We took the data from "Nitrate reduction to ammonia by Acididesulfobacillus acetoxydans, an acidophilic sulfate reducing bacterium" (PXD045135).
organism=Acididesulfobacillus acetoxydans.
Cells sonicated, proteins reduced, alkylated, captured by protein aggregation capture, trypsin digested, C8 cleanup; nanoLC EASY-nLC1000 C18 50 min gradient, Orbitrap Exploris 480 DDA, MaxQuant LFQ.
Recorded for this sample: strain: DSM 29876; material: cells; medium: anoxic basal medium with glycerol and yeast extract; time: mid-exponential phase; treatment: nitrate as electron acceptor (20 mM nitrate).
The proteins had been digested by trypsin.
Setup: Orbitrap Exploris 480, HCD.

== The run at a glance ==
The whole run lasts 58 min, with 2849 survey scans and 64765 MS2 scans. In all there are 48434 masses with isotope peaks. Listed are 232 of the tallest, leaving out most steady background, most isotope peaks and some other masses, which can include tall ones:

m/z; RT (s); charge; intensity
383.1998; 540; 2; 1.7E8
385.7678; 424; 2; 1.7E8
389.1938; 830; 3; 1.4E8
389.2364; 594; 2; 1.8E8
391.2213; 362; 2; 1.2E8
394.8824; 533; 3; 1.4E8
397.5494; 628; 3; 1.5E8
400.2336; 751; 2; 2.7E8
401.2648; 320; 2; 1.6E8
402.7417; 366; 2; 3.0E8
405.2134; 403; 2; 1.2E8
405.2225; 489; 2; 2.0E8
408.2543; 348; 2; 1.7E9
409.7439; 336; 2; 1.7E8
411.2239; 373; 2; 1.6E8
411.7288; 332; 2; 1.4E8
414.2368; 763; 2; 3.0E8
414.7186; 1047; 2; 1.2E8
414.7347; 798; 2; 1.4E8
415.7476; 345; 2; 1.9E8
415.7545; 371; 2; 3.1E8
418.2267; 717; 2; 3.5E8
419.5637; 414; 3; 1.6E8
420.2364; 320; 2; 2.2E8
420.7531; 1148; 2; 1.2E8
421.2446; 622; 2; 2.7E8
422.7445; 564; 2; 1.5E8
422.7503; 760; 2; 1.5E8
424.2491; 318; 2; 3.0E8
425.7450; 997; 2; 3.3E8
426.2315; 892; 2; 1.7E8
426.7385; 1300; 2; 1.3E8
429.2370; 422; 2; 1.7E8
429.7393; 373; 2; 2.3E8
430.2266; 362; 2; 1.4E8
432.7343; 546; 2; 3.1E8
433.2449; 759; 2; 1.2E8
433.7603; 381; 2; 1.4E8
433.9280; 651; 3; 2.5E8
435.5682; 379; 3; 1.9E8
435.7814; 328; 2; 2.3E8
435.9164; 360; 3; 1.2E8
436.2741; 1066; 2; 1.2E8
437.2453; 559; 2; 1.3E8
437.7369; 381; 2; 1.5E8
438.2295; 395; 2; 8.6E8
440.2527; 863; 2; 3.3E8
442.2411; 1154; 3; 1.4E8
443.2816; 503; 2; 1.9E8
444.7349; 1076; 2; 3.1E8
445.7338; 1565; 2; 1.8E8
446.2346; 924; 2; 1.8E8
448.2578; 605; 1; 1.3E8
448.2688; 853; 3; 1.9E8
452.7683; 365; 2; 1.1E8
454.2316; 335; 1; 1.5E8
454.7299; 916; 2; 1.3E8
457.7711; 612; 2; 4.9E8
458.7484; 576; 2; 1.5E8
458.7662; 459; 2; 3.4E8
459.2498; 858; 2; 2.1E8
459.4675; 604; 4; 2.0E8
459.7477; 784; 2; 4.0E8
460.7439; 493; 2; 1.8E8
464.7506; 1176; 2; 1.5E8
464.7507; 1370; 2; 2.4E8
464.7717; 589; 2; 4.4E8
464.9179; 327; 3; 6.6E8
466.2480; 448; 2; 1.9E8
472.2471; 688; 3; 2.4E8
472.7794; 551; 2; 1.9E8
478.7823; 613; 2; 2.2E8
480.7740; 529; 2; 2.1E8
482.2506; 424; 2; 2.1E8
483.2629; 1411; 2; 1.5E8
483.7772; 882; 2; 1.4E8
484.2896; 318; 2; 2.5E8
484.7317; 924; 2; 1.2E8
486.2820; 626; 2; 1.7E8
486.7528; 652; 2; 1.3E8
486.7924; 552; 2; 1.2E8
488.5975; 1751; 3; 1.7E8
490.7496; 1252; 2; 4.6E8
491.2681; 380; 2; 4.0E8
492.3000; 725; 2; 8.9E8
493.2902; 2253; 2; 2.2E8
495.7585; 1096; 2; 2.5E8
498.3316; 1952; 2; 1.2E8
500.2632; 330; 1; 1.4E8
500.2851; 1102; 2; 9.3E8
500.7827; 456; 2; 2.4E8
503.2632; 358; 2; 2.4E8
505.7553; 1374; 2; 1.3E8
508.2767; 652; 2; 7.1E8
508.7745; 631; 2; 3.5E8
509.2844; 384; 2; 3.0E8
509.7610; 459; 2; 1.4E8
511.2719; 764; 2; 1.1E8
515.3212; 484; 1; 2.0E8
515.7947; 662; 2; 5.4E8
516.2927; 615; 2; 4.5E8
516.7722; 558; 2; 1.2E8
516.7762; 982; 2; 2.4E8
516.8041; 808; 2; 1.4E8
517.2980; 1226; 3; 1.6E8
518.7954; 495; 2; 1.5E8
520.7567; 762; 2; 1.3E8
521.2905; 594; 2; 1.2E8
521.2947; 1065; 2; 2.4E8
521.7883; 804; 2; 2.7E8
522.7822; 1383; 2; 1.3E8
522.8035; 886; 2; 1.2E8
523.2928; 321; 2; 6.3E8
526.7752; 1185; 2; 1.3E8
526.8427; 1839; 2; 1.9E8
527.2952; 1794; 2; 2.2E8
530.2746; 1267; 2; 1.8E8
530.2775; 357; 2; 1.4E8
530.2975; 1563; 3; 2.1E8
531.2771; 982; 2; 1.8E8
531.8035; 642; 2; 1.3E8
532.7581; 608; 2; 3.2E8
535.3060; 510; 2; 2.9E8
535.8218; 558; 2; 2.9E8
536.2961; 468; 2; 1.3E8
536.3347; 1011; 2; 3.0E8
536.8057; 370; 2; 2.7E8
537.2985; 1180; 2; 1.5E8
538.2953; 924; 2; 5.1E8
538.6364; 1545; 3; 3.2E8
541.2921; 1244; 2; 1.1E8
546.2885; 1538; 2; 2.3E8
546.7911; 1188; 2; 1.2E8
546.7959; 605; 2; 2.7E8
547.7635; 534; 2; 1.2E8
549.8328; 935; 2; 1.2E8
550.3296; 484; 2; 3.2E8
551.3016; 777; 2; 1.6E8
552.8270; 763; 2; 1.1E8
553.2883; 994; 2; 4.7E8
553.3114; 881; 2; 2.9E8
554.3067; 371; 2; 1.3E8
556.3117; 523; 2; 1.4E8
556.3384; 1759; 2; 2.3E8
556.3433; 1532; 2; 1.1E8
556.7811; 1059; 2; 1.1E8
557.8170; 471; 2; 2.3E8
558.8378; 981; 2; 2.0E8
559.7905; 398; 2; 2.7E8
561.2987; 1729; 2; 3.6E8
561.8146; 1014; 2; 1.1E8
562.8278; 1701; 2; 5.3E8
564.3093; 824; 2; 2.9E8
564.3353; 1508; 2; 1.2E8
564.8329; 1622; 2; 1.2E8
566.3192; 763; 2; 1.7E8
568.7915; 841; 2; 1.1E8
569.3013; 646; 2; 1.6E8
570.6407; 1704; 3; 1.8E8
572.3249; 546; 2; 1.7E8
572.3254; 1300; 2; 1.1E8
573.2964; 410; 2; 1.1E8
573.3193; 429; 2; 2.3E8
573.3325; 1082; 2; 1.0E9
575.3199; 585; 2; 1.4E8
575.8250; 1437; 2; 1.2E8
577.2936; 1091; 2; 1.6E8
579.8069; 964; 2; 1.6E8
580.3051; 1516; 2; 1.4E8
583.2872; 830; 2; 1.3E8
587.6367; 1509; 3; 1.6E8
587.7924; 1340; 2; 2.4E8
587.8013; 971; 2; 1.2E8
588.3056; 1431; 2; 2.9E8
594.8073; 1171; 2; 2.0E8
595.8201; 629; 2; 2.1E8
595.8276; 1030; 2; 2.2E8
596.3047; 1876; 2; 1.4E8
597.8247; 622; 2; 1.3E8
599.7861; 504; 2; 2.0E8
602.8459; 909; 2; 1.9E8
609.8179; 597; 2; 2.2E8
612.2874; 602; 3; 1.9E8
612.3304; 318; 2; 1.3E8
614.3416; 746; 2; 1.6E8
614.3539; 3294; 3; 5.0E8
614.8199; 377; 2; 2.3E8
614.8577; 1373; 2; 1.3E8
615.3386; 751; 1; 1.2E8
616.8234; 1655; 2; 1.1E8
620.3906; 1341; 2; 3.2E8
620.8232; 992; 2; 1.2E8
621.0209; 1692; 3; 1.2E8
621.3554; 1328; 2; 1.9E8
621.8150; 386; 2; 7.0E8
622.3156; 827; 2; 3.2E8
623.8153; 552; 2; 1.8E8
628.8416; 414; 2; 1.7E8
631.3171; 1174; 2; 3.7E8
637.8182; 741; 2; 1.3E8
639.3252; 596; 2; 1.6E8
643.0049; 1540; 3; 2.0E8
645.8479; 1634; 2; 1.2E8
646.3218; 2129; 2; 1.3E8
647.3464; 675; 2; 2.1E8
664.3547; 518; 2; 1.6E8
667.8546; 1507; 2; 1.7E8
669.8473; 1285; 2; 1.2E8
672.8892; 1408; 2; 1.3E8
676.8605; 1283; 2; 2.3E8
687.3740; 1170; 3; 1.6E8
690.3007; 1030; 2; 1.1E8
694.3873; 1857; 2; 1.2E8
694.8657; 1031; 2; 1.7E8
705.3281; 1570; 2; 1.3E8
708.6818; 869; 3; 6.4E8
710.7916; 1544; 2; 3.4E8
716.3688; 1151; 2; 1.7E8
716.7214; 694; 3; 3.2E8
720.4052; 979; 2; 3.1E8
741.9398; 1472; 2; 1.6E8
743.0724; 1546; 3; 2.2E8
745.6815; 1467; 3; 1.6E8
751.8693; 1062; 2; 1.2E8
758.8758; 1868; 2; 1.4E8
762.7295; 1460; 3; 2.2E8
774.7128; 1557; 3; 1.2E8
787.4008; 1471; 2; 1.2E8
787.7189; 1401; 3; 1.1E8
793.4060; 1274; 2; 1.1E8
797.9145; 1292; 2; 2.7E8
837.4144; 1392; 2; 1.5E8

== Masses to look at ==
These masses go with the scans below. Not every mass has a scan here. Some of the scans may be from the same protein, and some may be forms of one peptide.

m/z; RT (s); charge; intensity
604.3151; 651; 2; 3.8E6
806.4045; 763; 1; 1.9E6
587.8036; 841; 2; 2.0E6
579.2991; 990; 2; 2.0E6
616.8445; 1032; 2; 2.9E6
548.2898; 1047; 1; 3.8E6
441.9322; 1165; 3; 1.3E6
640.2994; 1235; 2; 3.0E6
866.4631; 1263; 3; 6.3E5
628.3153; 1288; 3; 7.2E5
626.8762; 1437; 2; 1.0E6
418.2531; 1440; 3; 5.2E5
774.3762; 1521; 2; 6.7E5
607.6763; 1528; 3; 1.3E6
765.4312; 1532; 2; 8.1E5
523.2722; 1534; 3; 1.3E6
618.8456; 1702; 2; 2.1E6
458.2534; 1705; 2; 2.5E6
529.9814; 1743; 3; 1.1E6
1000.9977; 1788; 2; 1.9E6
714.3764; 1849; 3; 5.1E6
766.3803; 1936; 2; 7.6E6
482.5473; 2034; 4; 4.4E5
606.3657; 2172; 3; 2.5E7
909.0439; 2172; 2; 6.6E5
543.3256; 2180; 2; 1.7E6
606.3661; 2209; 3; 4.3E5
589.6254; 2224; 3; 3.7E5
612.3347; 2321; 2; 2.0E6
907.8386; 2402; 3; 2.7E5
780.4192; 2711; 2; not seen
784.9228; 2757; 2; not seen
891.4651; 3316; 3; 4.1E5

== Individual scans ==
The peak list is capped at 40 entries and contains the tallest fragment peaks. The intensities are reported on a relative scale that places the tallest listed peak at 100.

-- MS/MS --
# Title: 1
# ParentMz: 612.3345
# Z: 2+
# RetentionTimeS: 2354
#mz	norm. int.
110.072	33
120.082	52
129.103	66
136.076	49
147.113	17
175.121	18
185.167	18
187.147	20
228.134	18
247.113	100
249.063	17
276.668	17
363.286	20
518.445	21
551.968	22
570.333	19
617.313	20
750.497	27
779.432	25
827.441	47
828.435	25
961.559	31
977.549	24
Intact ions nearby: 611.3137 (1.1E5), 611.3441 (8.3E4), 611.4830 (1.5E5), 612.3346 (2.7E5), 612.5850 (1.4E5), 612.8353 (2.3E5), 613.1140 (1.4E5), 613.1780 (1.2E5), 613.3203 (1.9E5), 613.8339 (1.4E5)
Proposed peptides: no confident match

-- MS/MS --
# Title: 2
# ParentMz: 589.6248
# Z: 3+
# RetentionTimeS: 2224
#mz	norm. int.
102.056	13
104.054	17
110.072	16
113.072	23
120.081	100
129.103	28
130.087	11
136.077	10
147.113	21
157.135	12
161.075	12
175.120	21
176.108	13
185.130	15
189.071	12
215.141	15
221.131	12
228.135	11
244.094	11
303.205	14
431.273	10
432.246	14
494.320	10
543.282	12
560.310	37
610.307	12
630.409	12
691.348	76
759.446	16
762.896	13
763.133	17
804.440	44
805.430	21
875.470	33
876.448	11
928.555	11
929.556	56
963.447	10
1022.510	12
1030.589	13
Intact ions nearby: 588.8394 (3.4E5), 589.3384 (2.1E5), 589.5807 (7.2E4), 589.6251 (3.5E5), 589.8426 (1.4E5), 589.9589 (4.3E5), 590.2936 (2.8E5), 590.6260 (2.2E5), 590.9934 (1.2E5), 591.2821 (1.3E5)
Proposed peptides: {"GMLNEEAFALMQEGVK": "99%"}
Fragment annotation:
* 102.056 = imm E
* 104.054 = imm M
* 120.081 = imm F
* 129.103 = y(1)-H2O
* 130.087 = y(1)-NH3
* 147.113 = y(1)
* 157.135 = int. AL-CO
* 161.075 = a(2)
* 185.130 = int. AL
* 189.071 = b(2)
* 228.135 = int. LN
* 244.094 = int. NE
* 303.205 = y(3)
* 432.246 = y(4)
* 543.282 = y(5)-NH3
* 560.310 = y(5)
* 691.348 = y(6)
* 804.440 = y(7)
* 875.470 = y(8)
* 963.447 = b(9)

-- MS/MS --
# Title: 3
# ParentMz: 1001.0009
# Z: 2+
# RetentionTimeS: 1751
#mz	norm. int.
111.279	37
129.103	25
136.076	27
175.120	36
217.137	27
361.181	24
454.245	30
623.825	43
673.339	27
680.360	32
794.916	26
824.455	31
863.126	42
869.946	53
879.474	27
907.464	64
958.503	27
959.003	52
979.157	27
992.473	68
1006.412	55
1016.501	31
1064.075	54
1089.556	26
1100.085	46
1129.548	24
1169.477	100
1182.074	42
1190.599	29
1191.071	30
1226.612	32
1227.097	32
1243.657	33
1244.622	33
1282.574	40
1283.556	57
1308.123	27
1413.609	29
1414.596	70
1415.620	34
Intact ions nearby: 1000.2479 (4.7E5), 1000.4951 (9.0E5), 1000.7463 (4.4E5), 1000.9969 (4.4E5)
Proposed peptides: no confident match

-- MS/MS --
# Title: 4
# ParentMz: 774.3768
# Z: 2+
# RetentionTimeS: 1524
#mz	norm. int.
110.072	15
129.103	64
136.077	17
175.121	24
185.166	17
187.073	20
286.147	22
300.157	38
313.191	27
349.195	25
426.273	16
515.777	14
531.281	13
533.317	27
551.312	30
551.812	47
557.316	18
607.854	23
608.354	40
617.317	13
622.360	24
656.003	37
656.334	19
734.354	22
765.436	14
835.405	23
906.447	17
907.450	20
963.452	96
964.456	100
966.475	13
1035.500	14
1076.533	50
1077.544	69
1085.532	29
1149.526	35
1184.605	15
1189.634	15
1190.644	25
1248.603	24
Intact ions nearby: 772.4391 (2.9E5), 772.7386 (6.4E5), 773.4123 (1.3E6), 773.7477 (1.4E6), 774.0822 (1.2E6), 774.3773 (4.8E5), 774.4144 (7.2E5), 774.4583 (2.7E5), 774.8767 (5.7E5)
Proposed peptides: {"DAIVNDDDM(ox)IAALR": "90%"}
Fragment annotation:
* 175.121 = y(1)
* 187.073 = b(2)
* 300.157 = b(3)
* 1085.532 = y(10)-CH4SO
* 1149.526 = y(10)
* 1184.605 = y(11)-CH4SO
* 1248.603 = y(11)

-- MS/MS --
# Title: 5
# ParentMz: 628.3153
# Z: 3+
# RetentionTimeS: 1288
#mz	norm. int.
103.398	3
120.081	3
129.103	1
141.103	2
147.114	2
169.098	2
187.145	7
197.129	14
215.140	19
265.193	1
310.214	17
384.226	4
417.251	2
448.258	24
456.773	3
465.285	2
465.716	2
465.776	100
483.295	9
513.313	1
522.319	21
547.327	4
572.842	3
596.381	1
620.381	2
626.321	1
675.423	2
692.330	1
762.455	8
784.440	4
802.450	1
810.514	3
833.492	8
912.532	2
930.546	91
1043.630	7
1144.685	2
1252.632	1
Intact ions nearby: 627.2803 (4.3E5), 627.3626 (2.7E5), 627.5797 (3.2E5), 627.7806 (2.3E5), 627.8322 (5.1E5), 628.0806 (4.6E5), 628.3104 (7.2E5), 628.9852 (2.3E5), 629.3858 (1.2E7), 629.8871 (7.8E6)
Proposed peptides: {"AGFEQVPSVYIADGHHR": "60%"}
Fragment annotation:
* 120.081 = imm F
* 626.321 = y(11)(2+)
* 692.330 = y(6)

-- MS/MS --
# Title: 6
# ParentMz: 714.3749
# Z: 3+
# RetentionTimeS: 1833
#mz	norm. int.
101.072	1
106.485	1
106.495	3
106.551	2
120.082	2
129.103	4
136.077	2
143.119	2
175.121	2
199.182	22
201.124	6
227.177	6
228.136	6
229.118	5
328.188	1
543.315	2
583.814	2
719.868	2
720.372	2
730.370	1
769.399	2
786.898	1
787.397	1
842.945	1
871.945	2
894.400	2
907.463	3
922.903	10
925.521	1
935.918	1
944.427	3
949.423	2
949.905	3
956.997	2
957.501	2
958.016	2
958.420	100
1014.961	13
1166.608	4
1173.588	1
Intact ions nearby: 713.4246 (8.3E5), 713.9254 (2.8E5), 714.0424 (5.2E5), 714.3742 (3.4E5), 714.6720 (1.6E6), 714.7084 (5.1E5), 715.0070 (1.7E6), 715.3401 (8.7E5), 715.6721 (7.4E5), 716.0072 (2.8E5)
Proposed peptides: {"DIVAGINWVNSAKDDPDLAK": "90%"}
Fragment annotation:
* 129.103 = y(1)-H2O
* 201.124 = a(2)
* 229.118 = b(2)
* 328.188 = b(3)
* 543.315 = y(5)
* 786.898 = y(14)(2+)
* 787.397 = y(14)(2+) M+1
* 871.945 = y(16)(2+)
* 907.463 = y(17)(2+)
* 956.997 = y(18)(2+)
* 957.501 = y(18)(2+) M+1
* 1173.588 = y(11)

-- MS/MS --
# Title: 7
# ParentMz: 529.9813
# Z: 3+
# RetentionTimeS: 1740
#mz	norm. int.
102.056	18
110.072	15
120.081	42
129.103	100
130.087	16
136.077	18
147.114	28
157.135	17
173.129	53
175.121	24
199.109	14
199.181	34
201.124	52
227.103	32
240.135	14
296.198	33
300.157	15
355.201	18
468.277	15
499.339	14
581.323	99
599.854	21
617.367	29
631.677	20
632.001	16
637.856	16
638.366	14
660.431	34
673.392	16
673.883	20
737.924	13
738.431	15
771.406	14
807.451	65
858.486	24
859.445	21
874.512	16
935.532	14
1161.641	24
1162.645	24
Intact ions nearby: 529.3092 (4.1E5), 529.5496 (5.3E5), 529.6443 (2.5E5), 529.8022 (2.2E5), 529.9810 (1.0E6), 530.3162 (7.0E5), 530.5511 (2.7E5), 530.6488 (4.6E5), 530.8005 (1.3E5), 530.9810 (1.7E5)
Proposed peptides: {"LSLLPEKPGVYLMK": "99%"}
Fragment annotation:
* 102.056 = imm E
* 129.103 = y(1)-H2O
* 130.087 = y(1)-NH3
* 136.077 = imm Y
* 147.114 = y(1)
* 173.129 = a(2)
* 199.109 = int. PE-CO
* 201.124 = b(2)
* 227.103 = int. PE
* 296.198 = b(3)-H2O
* 355.201 = int. PEK
* 468.277 = b(9)(2+)
* 581.323 = y(10)(2+)
* 637.856 = y(11)(2+)
* 737.924 = y(13)(2+)
* 738.431 = y(13)(2+) M+1
* 807.451 = y(7)
* 935.532 = y(8)
* 1161.641 = y(10)
* 1162.645 = y(10) M+1

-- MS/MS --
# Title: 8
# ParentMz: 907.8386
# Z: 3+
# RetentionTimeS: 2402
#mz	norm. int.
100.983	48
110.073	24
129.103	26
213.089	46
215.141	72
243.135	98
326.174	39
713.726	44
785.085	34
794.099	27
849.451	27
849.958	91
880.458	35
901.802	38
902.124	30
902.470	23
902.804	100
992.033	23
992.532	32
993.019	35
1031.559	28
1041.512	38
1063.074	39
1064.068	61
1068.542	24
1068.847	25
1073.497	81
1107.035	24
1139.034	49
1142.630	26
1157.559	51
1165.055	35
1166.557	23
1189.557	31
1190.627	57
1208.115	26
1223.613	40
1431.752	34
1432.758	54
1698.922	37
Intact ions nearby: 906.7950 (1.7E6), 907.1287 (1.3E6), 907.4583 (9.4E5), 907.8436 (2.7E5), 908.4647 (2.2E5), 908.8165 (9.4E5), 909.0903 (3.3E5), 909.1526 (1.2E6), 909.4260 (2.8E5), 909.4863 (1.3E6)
Proposed peptides: unassigned

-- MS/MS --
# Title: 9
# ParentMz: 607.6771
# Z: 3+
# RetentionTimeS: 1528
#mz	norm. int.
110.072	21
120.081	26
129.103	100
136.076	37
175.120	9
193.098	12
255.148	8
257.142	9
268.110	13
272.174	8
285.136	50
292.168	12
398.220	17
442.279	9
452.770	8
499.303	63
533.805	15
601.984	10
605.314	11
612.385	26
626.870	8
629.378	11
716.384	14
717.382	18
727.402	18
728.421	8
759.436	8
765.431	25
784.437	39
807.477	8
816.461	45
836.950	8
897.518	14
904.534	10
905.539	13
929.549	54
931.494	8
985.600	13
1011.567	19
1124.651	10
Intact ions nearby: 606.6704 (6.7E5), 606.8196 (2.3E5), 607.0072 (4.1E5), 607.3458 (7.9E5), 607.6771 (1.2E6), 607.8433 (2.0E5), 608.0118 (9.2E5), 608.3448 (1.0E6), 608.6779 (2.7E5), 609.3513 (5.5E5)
Proposed peptides: {"YKYNKLNLGDIGGIPR": "99%"}
Fragment annotation:
* 136.076 = imm Y
* 175.120 = y(1)
* 255.148 = y(2)-NH3
* 272.174 = y(2)
* 285.136 = b(4)(2+)
* 292.168 = b(2)
* 442.279 = y(4)
* 499.303 = y(5)
* 605.314 = b(10)(2+)
* 612.385 = y(6)
* 626.870 = y(12)(2+)
* 765.431 = y(14)(2+)
* 784.437 = y(8)
* 897.518 = y(9)
* 1011.567 = y(10)
* 1124.651 = y(11)
Likely interfering peptide: FHLGTAEILGR (2+, m/z 607.34): b(3) 398.220, y(7) 759.436, y(8) 816.461, y(9) 929.549

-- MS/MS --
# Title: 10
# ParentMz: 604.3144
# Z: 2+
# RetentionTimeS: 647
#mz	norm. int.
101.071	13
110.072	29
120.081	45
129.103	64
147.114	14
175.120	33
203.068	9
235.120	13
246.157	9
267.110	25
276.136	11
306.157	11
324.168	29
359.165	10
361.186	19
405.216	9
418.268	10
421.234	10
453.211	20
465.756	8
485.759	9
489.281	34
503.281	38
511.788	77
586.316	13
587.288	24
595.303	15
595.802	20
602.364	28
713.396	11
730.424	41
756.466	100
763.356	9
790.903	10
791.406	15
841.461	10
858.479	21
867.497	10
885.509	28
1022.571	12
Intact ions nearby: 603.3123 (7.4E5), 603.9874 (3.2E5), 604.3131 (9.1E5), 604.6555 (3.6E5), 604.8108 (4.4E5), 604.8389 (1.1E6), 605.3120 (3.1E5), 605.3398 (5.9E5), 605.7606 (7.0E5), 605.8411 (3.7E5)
Proposed peptides: {"SDFQQLKADR": "99%"}
Fragment annotation:
* 101.071 = imm Q
* 120.081 = imm F
* 175.120 = y(1)
* 203.068 = b(2)
* 361.186 = y(3)
* 421.234 = y(7)-NH3(2+)
* 489.281 = y(4)
* 503.281 = y(8)(2+)
* 595.303 = p-H2O(2+)
* 595.802 = p-NH3(2+)
* 602.364 = y(5)
* 713.396 = y(6)-NH3
* 730.424 = y(6)
* 841.461 = y(7)-NH3
* 858.479 = y(7)
Likely interfering peptide: SVHEPLQTGLK (2+, m/z 604.84): y(1) 147.114, b(3) 324.168, y(4) 418.268, b(4) 453.211, y(7) 756.466, b(7) 791.406, y(8) 885.509, y(9) 1022.571

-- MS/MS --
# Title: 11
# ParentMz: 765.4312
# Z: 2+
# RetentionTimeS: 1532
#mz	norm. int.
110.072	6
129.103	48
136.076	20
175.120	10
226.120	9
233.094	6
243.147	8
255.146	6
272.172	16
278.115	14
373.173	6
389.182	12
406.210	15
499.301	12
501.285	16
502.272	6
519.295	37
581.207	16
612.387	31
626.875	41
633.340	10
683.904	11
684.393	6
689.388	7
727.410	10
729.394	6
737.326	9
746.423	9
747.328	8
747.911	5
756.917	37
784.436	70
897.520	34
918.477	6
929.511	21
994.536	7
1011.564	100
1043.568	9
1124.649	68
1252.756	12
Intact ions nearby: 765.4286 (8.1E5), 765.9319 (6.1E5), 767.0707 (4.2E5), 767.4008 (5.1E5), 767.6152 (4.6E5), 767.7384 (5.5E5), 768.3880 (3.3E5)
Compared with scan 9, this peptide measures about 291.16 Da lighter. The peaks in common include that scan's y(2), y(5), y(6), y(8), y(9), y(10), y(11) and y(12)(2+).
Proposed peptides: {"YNKLNLGDIGGIPR": "99%"}
Fragment annotation:
* 136.076 = imm Y
* 175.120 = y(1)
* 243.147 = int. NK
* 255.146 = y(2)-NH3
* 272.172 = y(2)
* 278.115 = b(2)
* 389.182 = b(3)-NH3
* 406.210 = b(3)
* 499.301 = y(5)
* 501.285 = b(4)-H2O
* 502.272 = b(4)-NH3
* 519.295 = b(4)
* 612.387 = y(6)
* 626.875 = y(12)(2+)
* 633.340 = b(5)
* 683.904 = y(13)(2+)
* 727.410 = y(7)
* 729.394 = b(6)-NH3
* 746.423 = b(6)
* 756.917 = p-NH3(2+)
* 784.436 = y(8)
* 897.520 = y(9)
* 918.477 = b(8)
* 994.536 = y(10)-NH3
* 1011.564 = y(10)
* 1124.649 = y(11)

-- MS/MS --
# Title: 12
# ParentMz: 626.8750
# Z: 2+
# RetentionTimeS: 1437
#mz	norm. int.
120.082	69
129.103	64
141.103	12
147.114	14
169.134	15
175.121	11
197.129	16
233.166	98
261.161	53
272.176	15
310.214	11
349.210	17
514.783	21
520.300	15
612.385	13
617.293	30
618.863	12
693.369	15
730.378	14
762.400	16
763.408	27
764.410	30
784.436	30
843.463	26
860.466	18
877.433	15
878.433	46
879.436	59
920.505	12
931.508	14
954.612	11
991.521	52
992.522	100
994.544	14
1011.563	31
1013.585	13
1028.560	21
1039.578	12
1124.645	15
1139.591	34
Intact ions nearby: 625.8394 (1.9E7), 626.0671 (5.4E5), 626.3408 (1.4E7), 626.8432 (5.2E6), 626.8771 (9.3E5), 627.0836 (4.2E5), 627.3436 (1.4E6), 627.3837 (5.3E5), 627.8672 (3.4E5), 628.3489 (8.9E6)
Against scan 11, this peptide measures about 277.11 Da lighter. The peaks in common include scan 11's y(1), y(2), y(6), y(8), y(10) and y(11).
Proposed peptides: {"KLNLGDIGGIPR": "90%"}
Fragment annotation:
* 175.121 = y(1)
* 272.176 = y(2)
* 612.385 = y(6)
* 784.436 = y(8)
* 994.544 = y(10)-NH3
* 1011.563 = y(10)
* 1124.645 = y(11)

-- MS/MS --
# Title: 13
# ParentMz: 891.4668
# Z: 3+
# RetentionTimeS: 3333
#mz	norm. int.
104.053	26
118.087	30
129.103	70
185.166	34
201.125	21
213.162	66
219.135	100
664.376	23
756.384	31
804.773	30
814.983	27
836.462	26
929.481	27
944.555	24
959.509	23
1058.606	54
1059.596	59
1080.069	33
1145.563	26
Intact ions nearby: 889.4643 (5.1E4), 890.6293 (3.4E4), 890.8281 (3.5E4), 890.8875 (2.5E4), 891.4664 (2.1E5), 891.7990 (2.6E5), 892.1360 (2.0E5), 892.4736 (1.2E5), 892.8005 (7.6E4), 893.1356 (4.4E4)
Proposed peptides: {"VLVEKFDIGGISSVEDDLKMFMTV": "90%"}
Fragment annotation:
* 104.053 = imm M
* 118.087 = y(1)
* 185.166 = a(2)
* 201.125 = y(2)-H2O
* 213.162 = b(2)
* 219.135 = y(2)
* 664.376 = b(13)-H2O(2+)
* 756.384 = y(6)
* 944.555 = b(8)
* 1058.606 = b(10)
* 1080.069 = b(20)-NH3(2+)

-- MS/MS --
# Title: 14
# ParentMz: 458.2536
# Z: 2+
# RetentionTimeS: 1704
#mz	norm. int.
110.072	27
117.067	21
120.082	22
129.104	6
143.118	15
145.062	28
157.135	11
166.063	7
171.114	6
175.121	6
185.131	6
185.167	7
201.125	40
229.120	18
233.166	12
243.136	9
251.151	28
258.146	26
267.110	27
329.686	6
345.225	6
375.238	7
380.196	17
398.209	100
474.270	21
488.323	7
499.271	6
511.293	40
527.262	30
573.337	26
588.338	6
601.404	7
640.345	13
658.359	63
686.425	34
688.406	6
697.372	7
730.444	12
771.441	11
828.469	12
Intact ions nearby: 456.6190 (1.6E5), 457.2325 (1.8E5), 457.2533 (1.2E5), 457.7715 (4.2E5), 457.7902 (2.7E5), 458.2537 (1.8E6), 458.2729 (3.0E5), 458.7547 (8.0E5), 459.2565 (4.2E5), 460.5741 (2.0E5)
Proposed peptides: {"SGLFIHEI": "99%"}
Fragment annotation:
* 110.072 = imm H
* 117.067 = a(2)
* 120.082 = imm F
* 143.118 = int. GL-CO
* 145.062 = b(2)
* 171.114 = int. GL
* 243.136 = y(2)-H2O
* 251.151 = int. IH
* 258.146 = b(3)
* 267.110 = int. HE
* 329.686 = y(5)(2+)
* 380.196 = y(3)-H2O
* 398.209 = y(3)
* 511.293 = y(4)
* 527.262 = int. FIHE
* 640.345 = y(5)-H2O
* 658.359 = y(5)
* 771.441 = y(6)
* 828.469 = y(7)
Likely interfering peptide: DILVELGR (2+, m/z 457.77): y(1) 175.121, b(2) 229.120, y(3) 345.225, y(4) 474.270, y(5) 573.337, y(6) 686.425

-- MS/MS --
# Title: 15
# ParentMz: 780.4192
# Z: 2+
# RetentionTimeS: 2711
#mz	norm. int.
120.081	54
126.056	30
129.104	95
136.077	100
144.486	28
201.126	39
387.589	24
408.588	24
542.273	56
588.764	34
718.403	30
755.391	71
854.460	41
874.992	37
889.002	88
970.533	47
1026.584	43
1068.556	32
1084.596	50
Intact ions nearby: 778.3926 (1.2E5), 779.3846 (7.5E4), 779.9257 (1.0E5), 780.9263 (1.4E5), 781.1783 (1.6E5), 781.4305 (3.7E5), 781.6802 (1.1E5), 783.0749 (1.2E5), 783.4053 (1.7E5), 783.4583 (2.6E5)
Proposed peptides: unidentified

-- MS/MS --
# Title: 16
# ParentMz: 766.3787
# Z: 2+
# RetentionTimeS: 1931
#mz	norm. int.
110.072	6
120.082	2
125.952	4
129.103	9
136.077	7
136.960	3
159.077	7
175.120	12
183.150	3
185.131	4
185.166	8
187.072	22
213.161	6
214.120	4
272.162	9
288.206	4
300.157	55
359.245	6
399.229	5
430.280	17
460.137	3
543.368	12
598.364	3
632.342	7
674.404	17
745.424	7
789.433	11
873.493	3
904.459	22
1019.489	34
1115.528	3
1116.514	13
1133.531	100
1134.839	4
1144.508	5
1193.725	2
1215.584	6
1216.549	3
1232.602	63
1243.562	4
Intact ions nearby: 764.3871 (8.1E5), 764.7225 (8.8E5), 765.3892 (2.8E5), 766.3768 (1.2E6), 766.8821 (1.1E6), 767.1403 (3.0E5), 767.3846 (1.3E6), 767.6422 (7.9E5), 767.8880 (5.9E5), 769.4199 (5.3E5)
Compared with scan 4, this peptide measures about 16.00 Da lighter. Recurring here: scan 4's b(2), b(3) and y(1). Moved by the same mass: scan 4's y(10) to 1133.531, y(11) to 1232.602.
Proposed peptides: {"DAIVNDDDMIAALR": "99%"}
Fragment annotation:
* 159.077 = a(2)
* 175.120 = y(1)
* 185.131 = int. AI
* 185.166 = int. IV-CO
* 187.072 = b(2)
* 213.161 = int. IV
* 214.120 = int. VN
* 272.162 = a(3)
* 288.206 = y(2)
* 300.157 = b(3)
* 359.245 = y(3)
* 399.229 = b(4)
* 430.280 = y(4)
* 460.137 = int. NDDD
* 543.368 = y(5)
* 674.404 = y(6)
* 789.433 = y(7)
* 904.459 = y(8)
* 1019.489 = y(9)
* 1115.528 = y(10)-H2O
* 1116.514 = y(10)-NH3
* 1133.531 = y(10)
* 1215.584 = y(11)-NH3
* 1232.602 = y(11)

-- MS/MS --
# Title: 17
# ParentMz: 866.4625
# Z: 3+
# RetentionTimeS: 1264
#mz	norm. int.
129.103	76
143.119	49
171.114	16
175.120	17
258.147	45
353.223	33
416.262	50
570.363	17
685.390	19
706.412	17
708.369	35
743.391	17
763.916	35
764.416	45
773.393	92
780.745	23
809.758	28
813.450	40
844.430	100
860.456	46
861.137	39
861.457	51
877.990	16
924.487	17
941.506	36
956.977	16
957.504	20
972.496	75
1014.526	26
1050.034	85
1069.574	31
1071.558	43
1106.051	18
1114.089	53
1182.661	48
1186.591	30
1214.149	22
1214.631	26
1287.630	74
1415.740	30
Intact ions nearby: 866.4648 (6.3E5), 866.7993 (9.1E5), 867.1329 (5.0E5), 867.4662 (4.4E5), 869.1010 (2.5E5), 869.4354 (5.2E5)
Proposed peptides: {"GISLKADQQQIKTDVQAGNADAVAR": "99%"}
Fragment annotation:
* 143.119 = a(2)
* 171.114 = b(2)
* 175.120 = y(1)
* 258.147 = b(3)
* 353.223 = b(4)-H2O
* 416.262 = y(4)
* 570.363 = b(6)
* 685.390 = b(7)
* 706.412 = b(13)(2+)
* 708.369 = y(14)(2+)
* 763.916 = b(14)(2+)
* 764.416 = b(14)(2+) M+1
* 773.393 = y(8)
* 809.758 = y(23)(3+)
* 813.450 = b(8)
* 844.430 = y(9)
* 860.456 = p-H2O(3+)
* 924.487 = b(9)-NH3
* 941.506 = b(9)
* 972.496 = y(10)
* 1014.526 = y(19)(2+)
* 1050.034 = y(20)(2+)
* 1069.574 = b(10)
* 1071.558 = y(11)
* 1114.089 = y(21)(2+)
* 1182.661 = b(11)
* 1186.591 = y(12)
* 1214.149 = y(23)(2+)
* 1287.630 = y(13)
* 1415.740 = y(14)

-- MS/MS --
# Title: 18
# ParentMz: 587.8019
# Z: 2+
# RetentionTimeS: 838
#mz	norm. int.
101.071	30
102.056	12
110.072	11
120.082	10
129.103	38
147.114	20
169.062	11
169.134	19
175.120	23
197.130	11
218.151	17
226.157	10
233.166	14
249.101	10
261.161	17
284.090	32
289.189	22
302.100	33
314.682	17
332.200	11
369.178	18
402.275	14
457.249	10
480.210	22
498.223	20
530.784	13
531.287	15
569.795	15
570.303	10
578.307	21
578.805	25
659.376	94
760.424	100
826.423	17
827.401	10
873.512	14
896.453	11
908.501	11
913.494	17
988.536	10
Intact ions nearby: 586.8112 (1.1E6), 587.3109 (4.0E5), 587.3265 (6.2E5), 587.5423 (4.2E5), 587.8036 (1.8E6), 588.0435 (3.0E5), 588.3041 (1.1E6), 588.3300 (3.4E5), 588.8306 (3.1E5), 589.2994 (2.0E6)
Proposed peptides: {"EGDLTAGEIAAK": "99%"}
Fragment annotation:
* 102.056 = a(1)
* 129.103 = y(1)-H2O
* 147.114 = y(1)
* 169.062 = b(2)-H2O
* 218.151 = y(2)
* 284.090 = b(3)-H2O
* 289.189 = y(3)
* 302.100 = b(3)
* 402.275 = y(4)
* 498.223 = b(5)-H2O
* 659.376 = y(7)
* 760.424 = y(8)
* 873.512 = y(9)
* 988.536 = y(10)

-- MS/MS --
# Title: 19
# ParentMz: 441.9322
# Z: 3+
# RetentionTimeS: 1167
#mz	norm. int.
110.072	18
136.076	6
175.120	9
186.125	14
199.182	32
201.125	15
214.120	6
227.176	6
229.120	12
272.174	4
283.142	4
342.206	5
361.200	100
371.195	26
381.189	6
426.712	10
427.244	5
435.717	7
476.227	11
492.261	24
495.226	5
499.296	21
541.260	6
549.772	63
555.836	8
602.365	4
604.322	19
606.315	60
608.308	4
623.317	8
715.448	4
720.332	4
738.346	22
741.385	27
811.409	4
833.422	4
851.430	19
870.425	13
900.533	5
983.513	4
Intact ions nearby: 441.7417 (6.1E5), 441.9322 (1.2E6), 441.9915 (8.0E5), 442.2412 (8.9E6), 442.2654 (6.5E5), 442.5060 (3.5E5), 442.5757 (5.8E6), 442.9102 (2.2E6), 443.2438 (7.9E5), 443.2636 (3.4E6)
Proposed peptides: {"NVLPGQIELGKR": "90%"}
Fragment annotation:
* 175.120 = y(1)
* 186.125 = a(2)
* 214.120 = b(2)
* 499.296 = y(9)(2+)
* 555.836 = y(10)(2+)
* 602.365 = y(5)
* 715.448 = y(6)
* 900.533 = y(8)
Likely interfering peptide: ILDLEHKDWR (3+, m/z 442.24): b(2) 227.176, b(3) 342.206, y(2) 361.200, y(3) 476.227, y(4) 604.322, y(5) 741.385, y(6) 870.425, y(7) 983.513

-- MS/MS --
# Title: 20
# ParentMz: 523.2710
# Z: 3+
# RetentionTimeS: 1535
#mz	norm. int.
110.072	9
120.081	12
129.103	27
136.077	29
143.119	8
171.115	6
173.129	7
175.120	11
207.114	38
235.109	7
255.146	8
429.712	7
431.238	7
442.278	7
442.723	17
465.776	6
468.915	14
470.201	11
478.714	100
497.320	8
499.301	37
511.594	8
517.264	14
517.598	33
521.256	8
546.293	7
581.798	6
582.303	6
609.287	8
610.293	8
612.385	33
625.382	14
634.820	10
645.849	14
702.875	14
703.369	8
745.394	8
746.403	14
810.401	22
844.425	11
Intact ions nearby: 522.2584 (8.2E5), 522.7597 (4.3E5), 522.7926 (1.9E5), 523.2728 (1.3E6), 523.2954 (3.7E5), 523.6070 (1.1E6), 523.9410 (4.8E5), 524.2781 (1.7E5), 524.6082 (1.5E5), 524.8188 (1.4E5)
Relative to scan 11, this peptide measures about 37.94 Da heavier. The peaks in common include scan 11's y(1), y(5) and y(6). Shifted by that mass, divided by the ion's charge: scan 11's y(12)(2+) to 645.849, y(13)(2+) to 702.875.
Proposed peptides: {"YNKLNLGDIGGIPR, carrying a calcium ion in place of two protons (+37.947 Da) at an undetermined site": "90%"}
Fragment annotation:
* 136.077 = imm Y
* 143.119 = int. LG-CO
* 171.115 = int. LG
* 175.120 = y(1)
* 255.146 = y(2)-NH3
* 442.278 = y(4)
* 468.915 = y(13)(3+)
* 470.201 = b(8)-NH3(2+)
* 478.714 = b(8)(2+)
* 499.301 = y(5)
* 517.264 = p-H2O(3+)
* 517.598 = p-NH3(3+)
* 581.798 = y(11)(2+)
* 582.303 = y(11)(2+) M+1
* 612.385 = y(6)
* 645.849 = y(12)(2+)
* 702.875 = y(13)(2+)

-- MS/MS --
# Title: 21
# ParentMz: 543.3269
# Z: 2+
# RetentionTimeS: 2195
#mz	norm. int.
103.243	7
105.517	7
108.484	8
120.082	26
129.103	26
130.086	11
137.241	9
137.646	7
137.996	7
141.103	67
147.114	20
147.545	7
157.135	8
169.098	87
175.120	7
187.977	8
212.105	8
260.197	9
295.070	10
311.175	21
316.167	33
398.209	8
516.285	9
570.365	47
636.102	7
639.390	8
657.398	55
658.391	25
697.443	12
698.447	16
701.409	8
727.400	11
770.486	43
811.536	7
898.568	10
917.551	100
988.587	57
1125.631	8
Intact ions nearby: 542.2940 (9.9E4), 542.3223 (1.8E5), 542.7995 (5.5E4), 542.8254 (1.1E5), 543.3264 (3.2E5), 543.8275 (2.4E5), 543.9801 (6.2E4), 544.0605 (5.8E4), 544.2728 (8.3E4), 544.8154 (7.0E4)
Proposed peptides: {"PAFLSPNVLK": "99%"}
Fragment annotation:
* 120.082 = imm F
* 129.103 = y(1)-H2O
* 130.086 = y(1)-NH3
* 141.103 = a(2)
* 147.114 = y(1)
* 169.098 = b(2)
* 212.105 = int. PN
* 260.197 = y(2)
* 311.175 = int. PNV
* 316.167 = b(3)
* 398.209 = int. SPNV
* 516.285 = b(5)
* 570.365 = y(5)
* 639.390 = y(6)-H2O
* 657.398 = y(6)
* 770.486 = y(7)
* 917.551 = y(8)
* 988.587 = y(9)

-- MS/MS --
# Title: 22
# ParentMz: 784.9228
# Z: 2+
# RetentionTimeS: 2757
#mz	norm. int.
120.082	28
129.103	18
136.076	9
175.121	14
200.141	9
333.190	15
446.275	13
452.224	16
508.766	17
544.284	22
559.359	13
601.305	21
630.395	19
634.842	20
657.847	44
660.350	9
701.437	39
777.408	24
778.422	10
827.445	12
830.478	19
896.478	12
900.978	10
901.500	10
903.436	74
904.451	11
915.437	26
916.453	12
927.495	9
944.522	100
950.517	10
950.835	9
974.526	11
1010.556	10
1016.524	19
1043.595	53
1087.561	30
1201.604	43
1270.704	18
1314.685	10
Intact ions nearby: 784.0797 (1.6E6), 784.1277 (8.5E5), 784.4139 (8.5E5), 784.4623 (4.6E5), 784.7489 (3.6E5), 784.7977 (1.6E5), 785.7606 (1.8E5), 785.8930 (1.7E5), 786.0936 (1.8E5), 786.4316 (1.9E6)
Proposed peptides: unassigned

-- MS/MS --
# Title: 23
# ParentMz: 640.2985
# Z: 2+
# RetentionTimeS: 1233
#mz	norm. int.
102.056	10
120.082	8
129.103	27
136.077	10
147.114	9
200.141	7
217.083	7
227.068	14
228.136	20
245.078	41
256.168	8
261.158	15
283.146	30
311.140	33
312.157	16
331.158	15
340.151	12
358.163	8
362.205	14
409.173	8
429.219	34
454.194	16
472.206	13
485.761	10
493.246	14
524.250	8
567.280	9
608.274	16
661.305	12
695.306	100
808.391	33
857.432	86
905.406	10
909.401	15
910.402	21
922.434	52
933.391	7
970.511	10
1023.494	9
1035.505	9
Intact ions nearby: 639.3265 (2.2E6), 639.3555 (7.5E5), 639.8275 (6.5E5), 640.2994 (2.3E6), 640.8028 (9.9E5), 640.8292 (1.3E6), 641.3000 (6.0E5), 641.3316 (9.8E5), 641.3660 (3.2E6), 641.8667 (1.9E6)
Proposed peptides: {"EDINISDMTNK": "99%"}
Fragment annotation:
* 102.056 = a(1)
* 129.103 = y(1)-H2O
* 147.114 = y(1)
* 200.141 = int. IN-CO
* 217.083 = a(2)
* 227.068 = b(2)-H2O
* 228.136 = int. IN
* 245.078 = b(2)
* 261.158 = y(2)
* 340.151 = b(3)-H2O
* 358.163 = b(3)
* 362.205 = y(3)
* 454.194 = b(4)-H2O
* 472.206 = b(4)
* 493.246 = y(4)
* 567.280 = b(5)-H2O
* 608.274 = y(5)
* 695.306 = y(6)
* 808.391 = y(7)
* 905.406 = y(8)-NH3
* 922.434 = y(8)
Likely interfering peptide: YFIPVHGEYR (2+, m/z 640.83): b(2) 311.140, y(4) 524.250, y(5) 661.305, y(7) 857.432, y(8) 970.511

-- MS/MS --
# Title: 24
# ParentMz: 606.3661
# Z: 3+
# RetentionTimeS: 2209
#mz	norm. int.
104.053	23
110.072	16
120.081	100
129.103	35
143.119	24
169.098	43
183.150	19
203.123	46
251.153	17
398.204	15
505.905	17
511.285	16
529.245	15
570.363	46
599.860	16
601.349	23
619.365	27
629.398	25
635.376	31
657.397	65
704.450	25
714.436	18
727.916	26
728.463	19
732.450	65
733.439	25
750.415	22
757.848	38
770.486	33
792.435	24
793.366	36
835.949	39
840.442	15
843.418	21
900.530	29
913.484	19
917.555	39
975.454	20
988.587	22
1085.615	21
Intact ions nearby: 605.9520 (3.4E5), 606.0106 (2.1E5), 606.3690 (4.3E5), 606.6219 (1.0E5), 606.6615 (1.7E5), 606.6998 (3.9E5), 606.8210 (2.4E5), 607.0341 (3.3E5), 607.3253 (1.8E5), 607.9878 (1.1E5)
Compared with scan 21, this peptide measures about 731.44 Da heavier. The peaks in common include that scan's y(5), y(6), y(7), y(8) and y(9). Moved by the same mass: that scan's b(2) to 900.530 (b(9) here).
Proposed peptides: {"IHLGPTLPAFLSPNVLK": "99%"}
Fragment annotation:
* 110.072 = imm H
* 120.081 = imm F
* 129.103 = y(1)-H2O
* 169.098 = int. PA
* 251.153 = b(2)
* 398.204 = int. SPNV
* 570.363 = y(5)
* 599.860 = y(11)(2+)
* 601.349 = b(6)-H2O
* 619.365 = b(6)
* 657.397 = y(6)
* 704.450 = a(7)
* 714.436 = b(7)-H2O
* 732.450 = b(7)
* 770.486 = y(7)
* 900.530 = b(9)
* 917.555 = y(8)
* 988.587 = y(9)
* 1085.615 = y(10)

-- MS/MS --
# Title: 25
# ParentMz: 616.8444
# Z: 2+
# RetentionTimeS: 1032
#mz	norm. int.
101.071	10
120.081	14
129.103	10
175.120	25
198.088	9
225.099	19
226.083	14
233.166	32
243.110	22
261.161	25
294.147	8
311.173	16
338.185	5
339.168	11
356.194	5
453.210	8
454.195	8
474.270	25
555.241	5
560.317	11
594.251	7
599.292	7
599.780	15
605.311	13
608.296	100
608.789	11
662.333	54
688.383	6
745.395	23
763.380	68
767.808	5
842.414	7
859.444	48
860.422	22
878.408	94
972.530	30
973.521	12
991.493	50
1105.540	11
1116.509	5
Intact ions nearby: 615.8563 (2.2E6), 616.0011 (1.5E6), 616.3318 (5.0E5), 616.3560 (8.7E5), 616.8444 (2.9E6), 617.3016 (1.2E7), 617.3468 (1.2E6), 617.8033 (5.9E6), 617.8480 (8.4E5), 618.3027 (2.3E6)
Proposed peptides: {"LFINGQSQAVR": "99%"}
Fragment annotation:
* 101.071 = imm Q
* 120.081 = imm F
* 175.120 = y(1)
* 233.166 = a(2)
* 261.161 = b(2)
* 560.317 = y(5)
* 688.383 = y(6)
* 745.395 = y(7)
* 842.414 = y(8)-NH3
* 859.444 = y(8)
* 972.530 = y(9)

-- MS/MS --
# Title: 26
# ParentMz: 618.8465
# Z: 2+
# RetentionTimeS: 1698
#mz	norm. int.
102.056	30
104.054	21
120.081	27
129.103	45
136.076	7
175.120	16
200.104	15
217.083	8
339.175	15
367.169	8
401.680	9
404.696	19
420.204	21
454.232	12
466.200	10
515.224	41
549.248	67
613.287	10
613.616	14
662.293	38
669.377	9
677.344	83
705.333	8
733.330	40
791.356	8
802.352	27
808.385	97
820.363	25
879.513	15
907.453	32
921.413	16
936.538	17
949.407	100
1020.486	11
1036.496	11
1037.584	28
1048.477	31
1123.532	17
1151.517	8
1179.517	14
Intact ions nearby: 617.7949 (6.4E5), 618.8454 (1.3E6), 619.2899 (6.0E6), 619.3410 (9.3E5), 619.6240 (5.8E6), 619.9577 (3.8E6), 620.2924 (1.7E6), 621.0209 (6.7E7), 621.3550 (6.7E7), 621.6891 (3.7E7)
Proposed peptides: {"AQTGPIFLAYR": "90%"}
Fragment annotation:
* 120.081 = imm F
* 136.076 = imm Y
* 175.120 = y(1)
* 200.104 = b(2)
* 669.377 = y(5)
* 879.513 = y(7)
* 936.538 = y(8)
* 1037.584 = y(9)
Likely interfering peptide: RQDDFASEVMKEMNR (3+, m/z 619.29): y(3) 420.204, b(4) 515.224, y(4) 549.248, b(5) 662.293, y(5) 677.344, b(6) 733.330, y(6) 808.385, b(7) 820.363, y(7) 907.453, b(8) 949.407, y(8) 1036.496, b(9) 1048.477, y(9) 1123.532, b(10) 1179.517

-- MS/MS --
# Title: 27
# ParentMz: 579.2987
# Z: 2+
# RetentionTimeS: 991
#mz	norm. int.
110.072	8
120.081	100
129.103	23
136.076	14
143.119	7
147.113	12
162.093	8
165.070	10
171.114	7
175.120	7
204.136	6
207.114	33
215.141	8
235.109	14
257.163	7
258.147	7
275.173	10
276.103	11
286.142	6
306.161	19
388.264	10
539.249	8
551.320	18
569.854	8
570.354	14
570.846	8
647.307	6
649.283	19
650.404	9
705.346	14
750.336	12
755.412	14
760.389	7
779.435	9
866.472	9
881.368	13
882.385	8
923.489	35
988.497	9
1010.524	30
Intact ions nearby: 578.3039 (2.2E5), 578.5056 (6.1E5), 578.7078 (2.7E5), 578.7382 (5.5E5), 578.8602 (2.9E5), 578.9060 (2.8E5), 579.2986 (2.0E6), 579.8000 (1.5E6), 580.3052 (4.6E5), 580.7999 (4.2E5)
Proposed peptides: {"FSGSEVYIQK": "99%"}
Fragment annotation:
* 120.081 = imm F
* 129.103 = y(1)-H2O
* 136.076 = imm Y
* 147.113 = y(1)
* 207.114 = a(2)
* 235.109 = b(2)
* 257.163 = y(2)-H2O
* 258.147 = y(2)-NH3
* 275.173 = y(2)
* 551.320 = y(4)
* 779.435 = y(6)
* 866.472 = y(7)
* 923.489 = y(8)
* 1010.524 = y(9)
Likely interfering peptide: VADLIDANAEK (2+, m/z 579.81): b(2) 171.114, b(3) 286.142, y(6) 647.307, y(7) 760.389, y(9) 988.497

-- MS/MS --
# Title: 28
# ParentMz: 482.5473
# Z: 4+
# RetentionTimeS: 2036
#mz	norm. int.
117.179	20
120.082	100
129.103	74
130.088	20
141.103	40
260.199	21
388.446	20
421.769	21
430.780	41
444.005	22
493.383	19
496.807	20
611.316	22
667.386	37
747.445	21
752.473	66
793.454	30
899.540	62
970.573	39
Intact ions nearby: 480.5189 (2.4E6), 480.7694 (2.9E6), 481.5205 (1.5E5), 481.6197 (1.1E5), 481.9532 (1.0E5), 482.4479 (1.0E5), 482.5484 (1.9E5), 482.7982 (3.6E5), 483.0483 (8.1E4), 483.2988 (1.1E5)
Proposed peptides: {"KIHLGPTLPAFLS(-h2o)PNVLK": "35%"}
Fragment annotation:
* 120.082 = imm F
* 129.103 = y(1)-H2O
* 130.088 = y(1)-NH3
* 260.199 = y(2)
* 421.769 = b(8)-H2O(2+)
* 430.780 = b(8)(2+)
* 747.445 = b(7)
* 752.473 = y(7)
* 899.540 = y(8)
* 970.573 = y(9)

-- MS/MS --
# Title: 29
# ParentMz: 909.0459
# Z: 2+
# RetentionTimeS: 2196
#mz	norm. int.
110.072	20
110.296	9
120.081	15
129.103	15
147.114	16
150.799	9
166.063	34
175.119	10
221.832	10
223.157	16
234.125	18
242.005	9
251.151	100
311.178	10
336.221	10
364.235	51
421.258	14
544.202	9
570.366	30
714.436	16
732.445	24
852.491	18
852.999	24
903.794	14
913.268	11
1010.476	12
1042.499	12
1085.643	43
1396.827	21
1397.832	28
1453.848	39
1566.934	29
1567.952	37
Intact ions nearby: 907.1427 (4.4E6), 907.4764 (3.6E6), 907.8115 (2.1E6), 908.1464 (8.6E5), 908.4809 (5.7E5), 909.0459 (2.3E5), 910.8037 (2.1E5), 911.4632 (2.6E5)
The same neutral mass as scan 24, at another charge and at about the same time. The peaks in common include that scan's b(2), b(7) and y(5).
Proposed peptides: {"IHLGPTLPAFLSPNVLK": "90%"}
Fragment annotation:
* 110.072 = imm H
* 120.081 = imm F
* 129.103 = y(1)-H2O
* 147.114 = y(1)
* 223.157 = a(2)
* 251.151 = b(2)
* 364.235 = b(3)
* 421.258 = b(4)
* 570.366 = y(5)
* 714.436 = b(7)-H2O
* 732.445 = b(7)
* 1085.643 = y(10)
* 1396.827 = y(13)
* 1397.832 = y(13) M+1
* 1453.848 = y(14)
* 1566.934 = y(15)

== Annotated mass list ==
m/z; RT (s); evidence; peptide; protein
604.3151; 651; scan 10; SDFQQLKADR; Uncharacterized protein (A0A8S0WM92)
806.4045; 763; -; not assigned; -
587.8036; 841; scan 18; EGDLTAGEIAAK; HTH ArsR-type DNA-binding domain protein (A0A8S0WWM1)
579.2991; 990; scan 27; FSGSEVYIQK; Antidote-toxin recognition MazE (A0A8S0WVF2)
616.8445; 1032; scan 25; LFINGQSQAVR; Antidote-toxin recognition MazE (A0A8S0WVF2)
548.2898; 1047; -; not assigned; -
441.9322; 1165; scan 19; NVLPGQIELGKR; glgC
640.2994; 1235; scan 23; EDINISDMTNK; D-3-phosphoglycerate dehydrogenase (A0A8S0XAA9)
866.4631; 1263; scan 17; GISLKADQQQIKTDVQAGNADAVAR; Uncharacterized protein (A0A8S0WM92)
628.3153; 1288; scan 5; AGFEQVPSVYIADGHHR (uncertain); HTH domain of SpoOJ/ParA/ParB/RepB protein (A0A8S0Y1M2), if the peptide is right
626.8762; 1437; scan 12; KLNLGDIGGIPR; hcp
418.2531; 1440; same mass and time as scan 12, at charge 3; KLNLGDIGGIPR; hcp
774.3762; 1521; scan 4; DAIVNDDDM(ox)IAALR; D-3-phosphoglycerate dehydrogenase (A0A8S0XAA9)
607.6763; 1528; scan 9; YKYNKLNLGDIGGIPR; hcp
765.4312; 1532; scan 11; YNKLNLGDIGGIPR; hcp
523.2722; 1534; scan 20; YNKLNLGDIGGIPR, carrying a calcium ion in place of two protons (+37.947 Da) at an undetermined site; hcp
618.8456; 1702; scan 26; AQTGPIFLAYR; HTH domain of SpoOJ/ParA/ParB/RepB protein (A0A8S0Y1M2)
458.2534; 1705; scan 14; SGLFIHEI; HTH domain of SpoOJ/ParA/ParB/RepB protein (A0A8S0Y1M2)
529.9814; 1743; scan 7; LSLLPEKPGVYLMK; uvrC
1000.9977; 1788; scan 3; not assigned; -
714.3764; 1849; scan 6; DIVAGINWVNSAKDDPDLAK; D-3-phosphoglycerate dehydrogenase (A0A8S0XAA9)
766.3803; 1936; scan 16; DAIVNDDDMIAALR; D-3-phosphoglycerate dehydrogenase (A0A8S0XAA9)
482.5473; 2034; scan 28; KIHLGPTLPAFLS(-h2o)PNVLK (only a guess); hcp, if the peptide is right
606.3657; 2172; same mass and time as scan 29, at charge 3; IHLGPTLPAFLSPNVLK; hcp
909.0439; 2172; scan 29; IHLGPTLPAFLSPNVLK; hcp
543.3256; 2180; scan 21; PAFLSPNVLK; hcp
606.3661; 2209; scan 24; IHLGPTLPAFLSPNVLK; hcp
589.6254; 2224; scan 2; GMLNEEAFALMQEGVK; D-3-phosphoglycerate dehydrogenase (A0A8S0XAA9)
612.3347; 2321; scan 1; not assigned; -
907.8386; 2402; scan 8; not assigned; -
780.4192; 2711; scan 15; not assigned; -
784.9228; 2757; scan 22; not assigned; -
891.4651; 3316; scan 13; VLVEKFDIGGISSVEDDLKMFMTV; hcp

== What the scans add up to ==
- Scans 2, 4, 6, 16 and 23: 4 peptides of D-3-phosphoglycerate dehydrogenase (DEACI_0272, A0A8S0XAA9). These scans cover residues 100-119, 208-223, 230-243 and 340-350 of its 387 residues.
- Scans 9, 11, 12, 13, 20, 21, 24 and 29: 6 peptides of Hydroxylamine reductase (hcp, A0A8S0W699). These scans cover residues 434-449 and 509-549 of its 549 residues. Scan 28 may belong here too.
- Scans 10 and 17: 2 peptides of Uncharacterized protein (DEACI_1047, A0A8S0WM92). These scans cover residues 97-106 and 205-229 of its 259 residues.
- Scans 14 and 26: 2 peptides of HTH domain of SpoOJ/ParA/ParB/RepB protein (DEACI_0271, A0A8S0Y1M2). These scans cover residues 152-162 and 414-421 of its 421 residues. Scan 5 may belong here too.
- Scans 25 and 27: 2 peptides of Antidote-toxin recognition MazE (DEACI_0167, A0A8S0WVF2). These scans cover residues 33-43 and 50-59 of its 103 residues.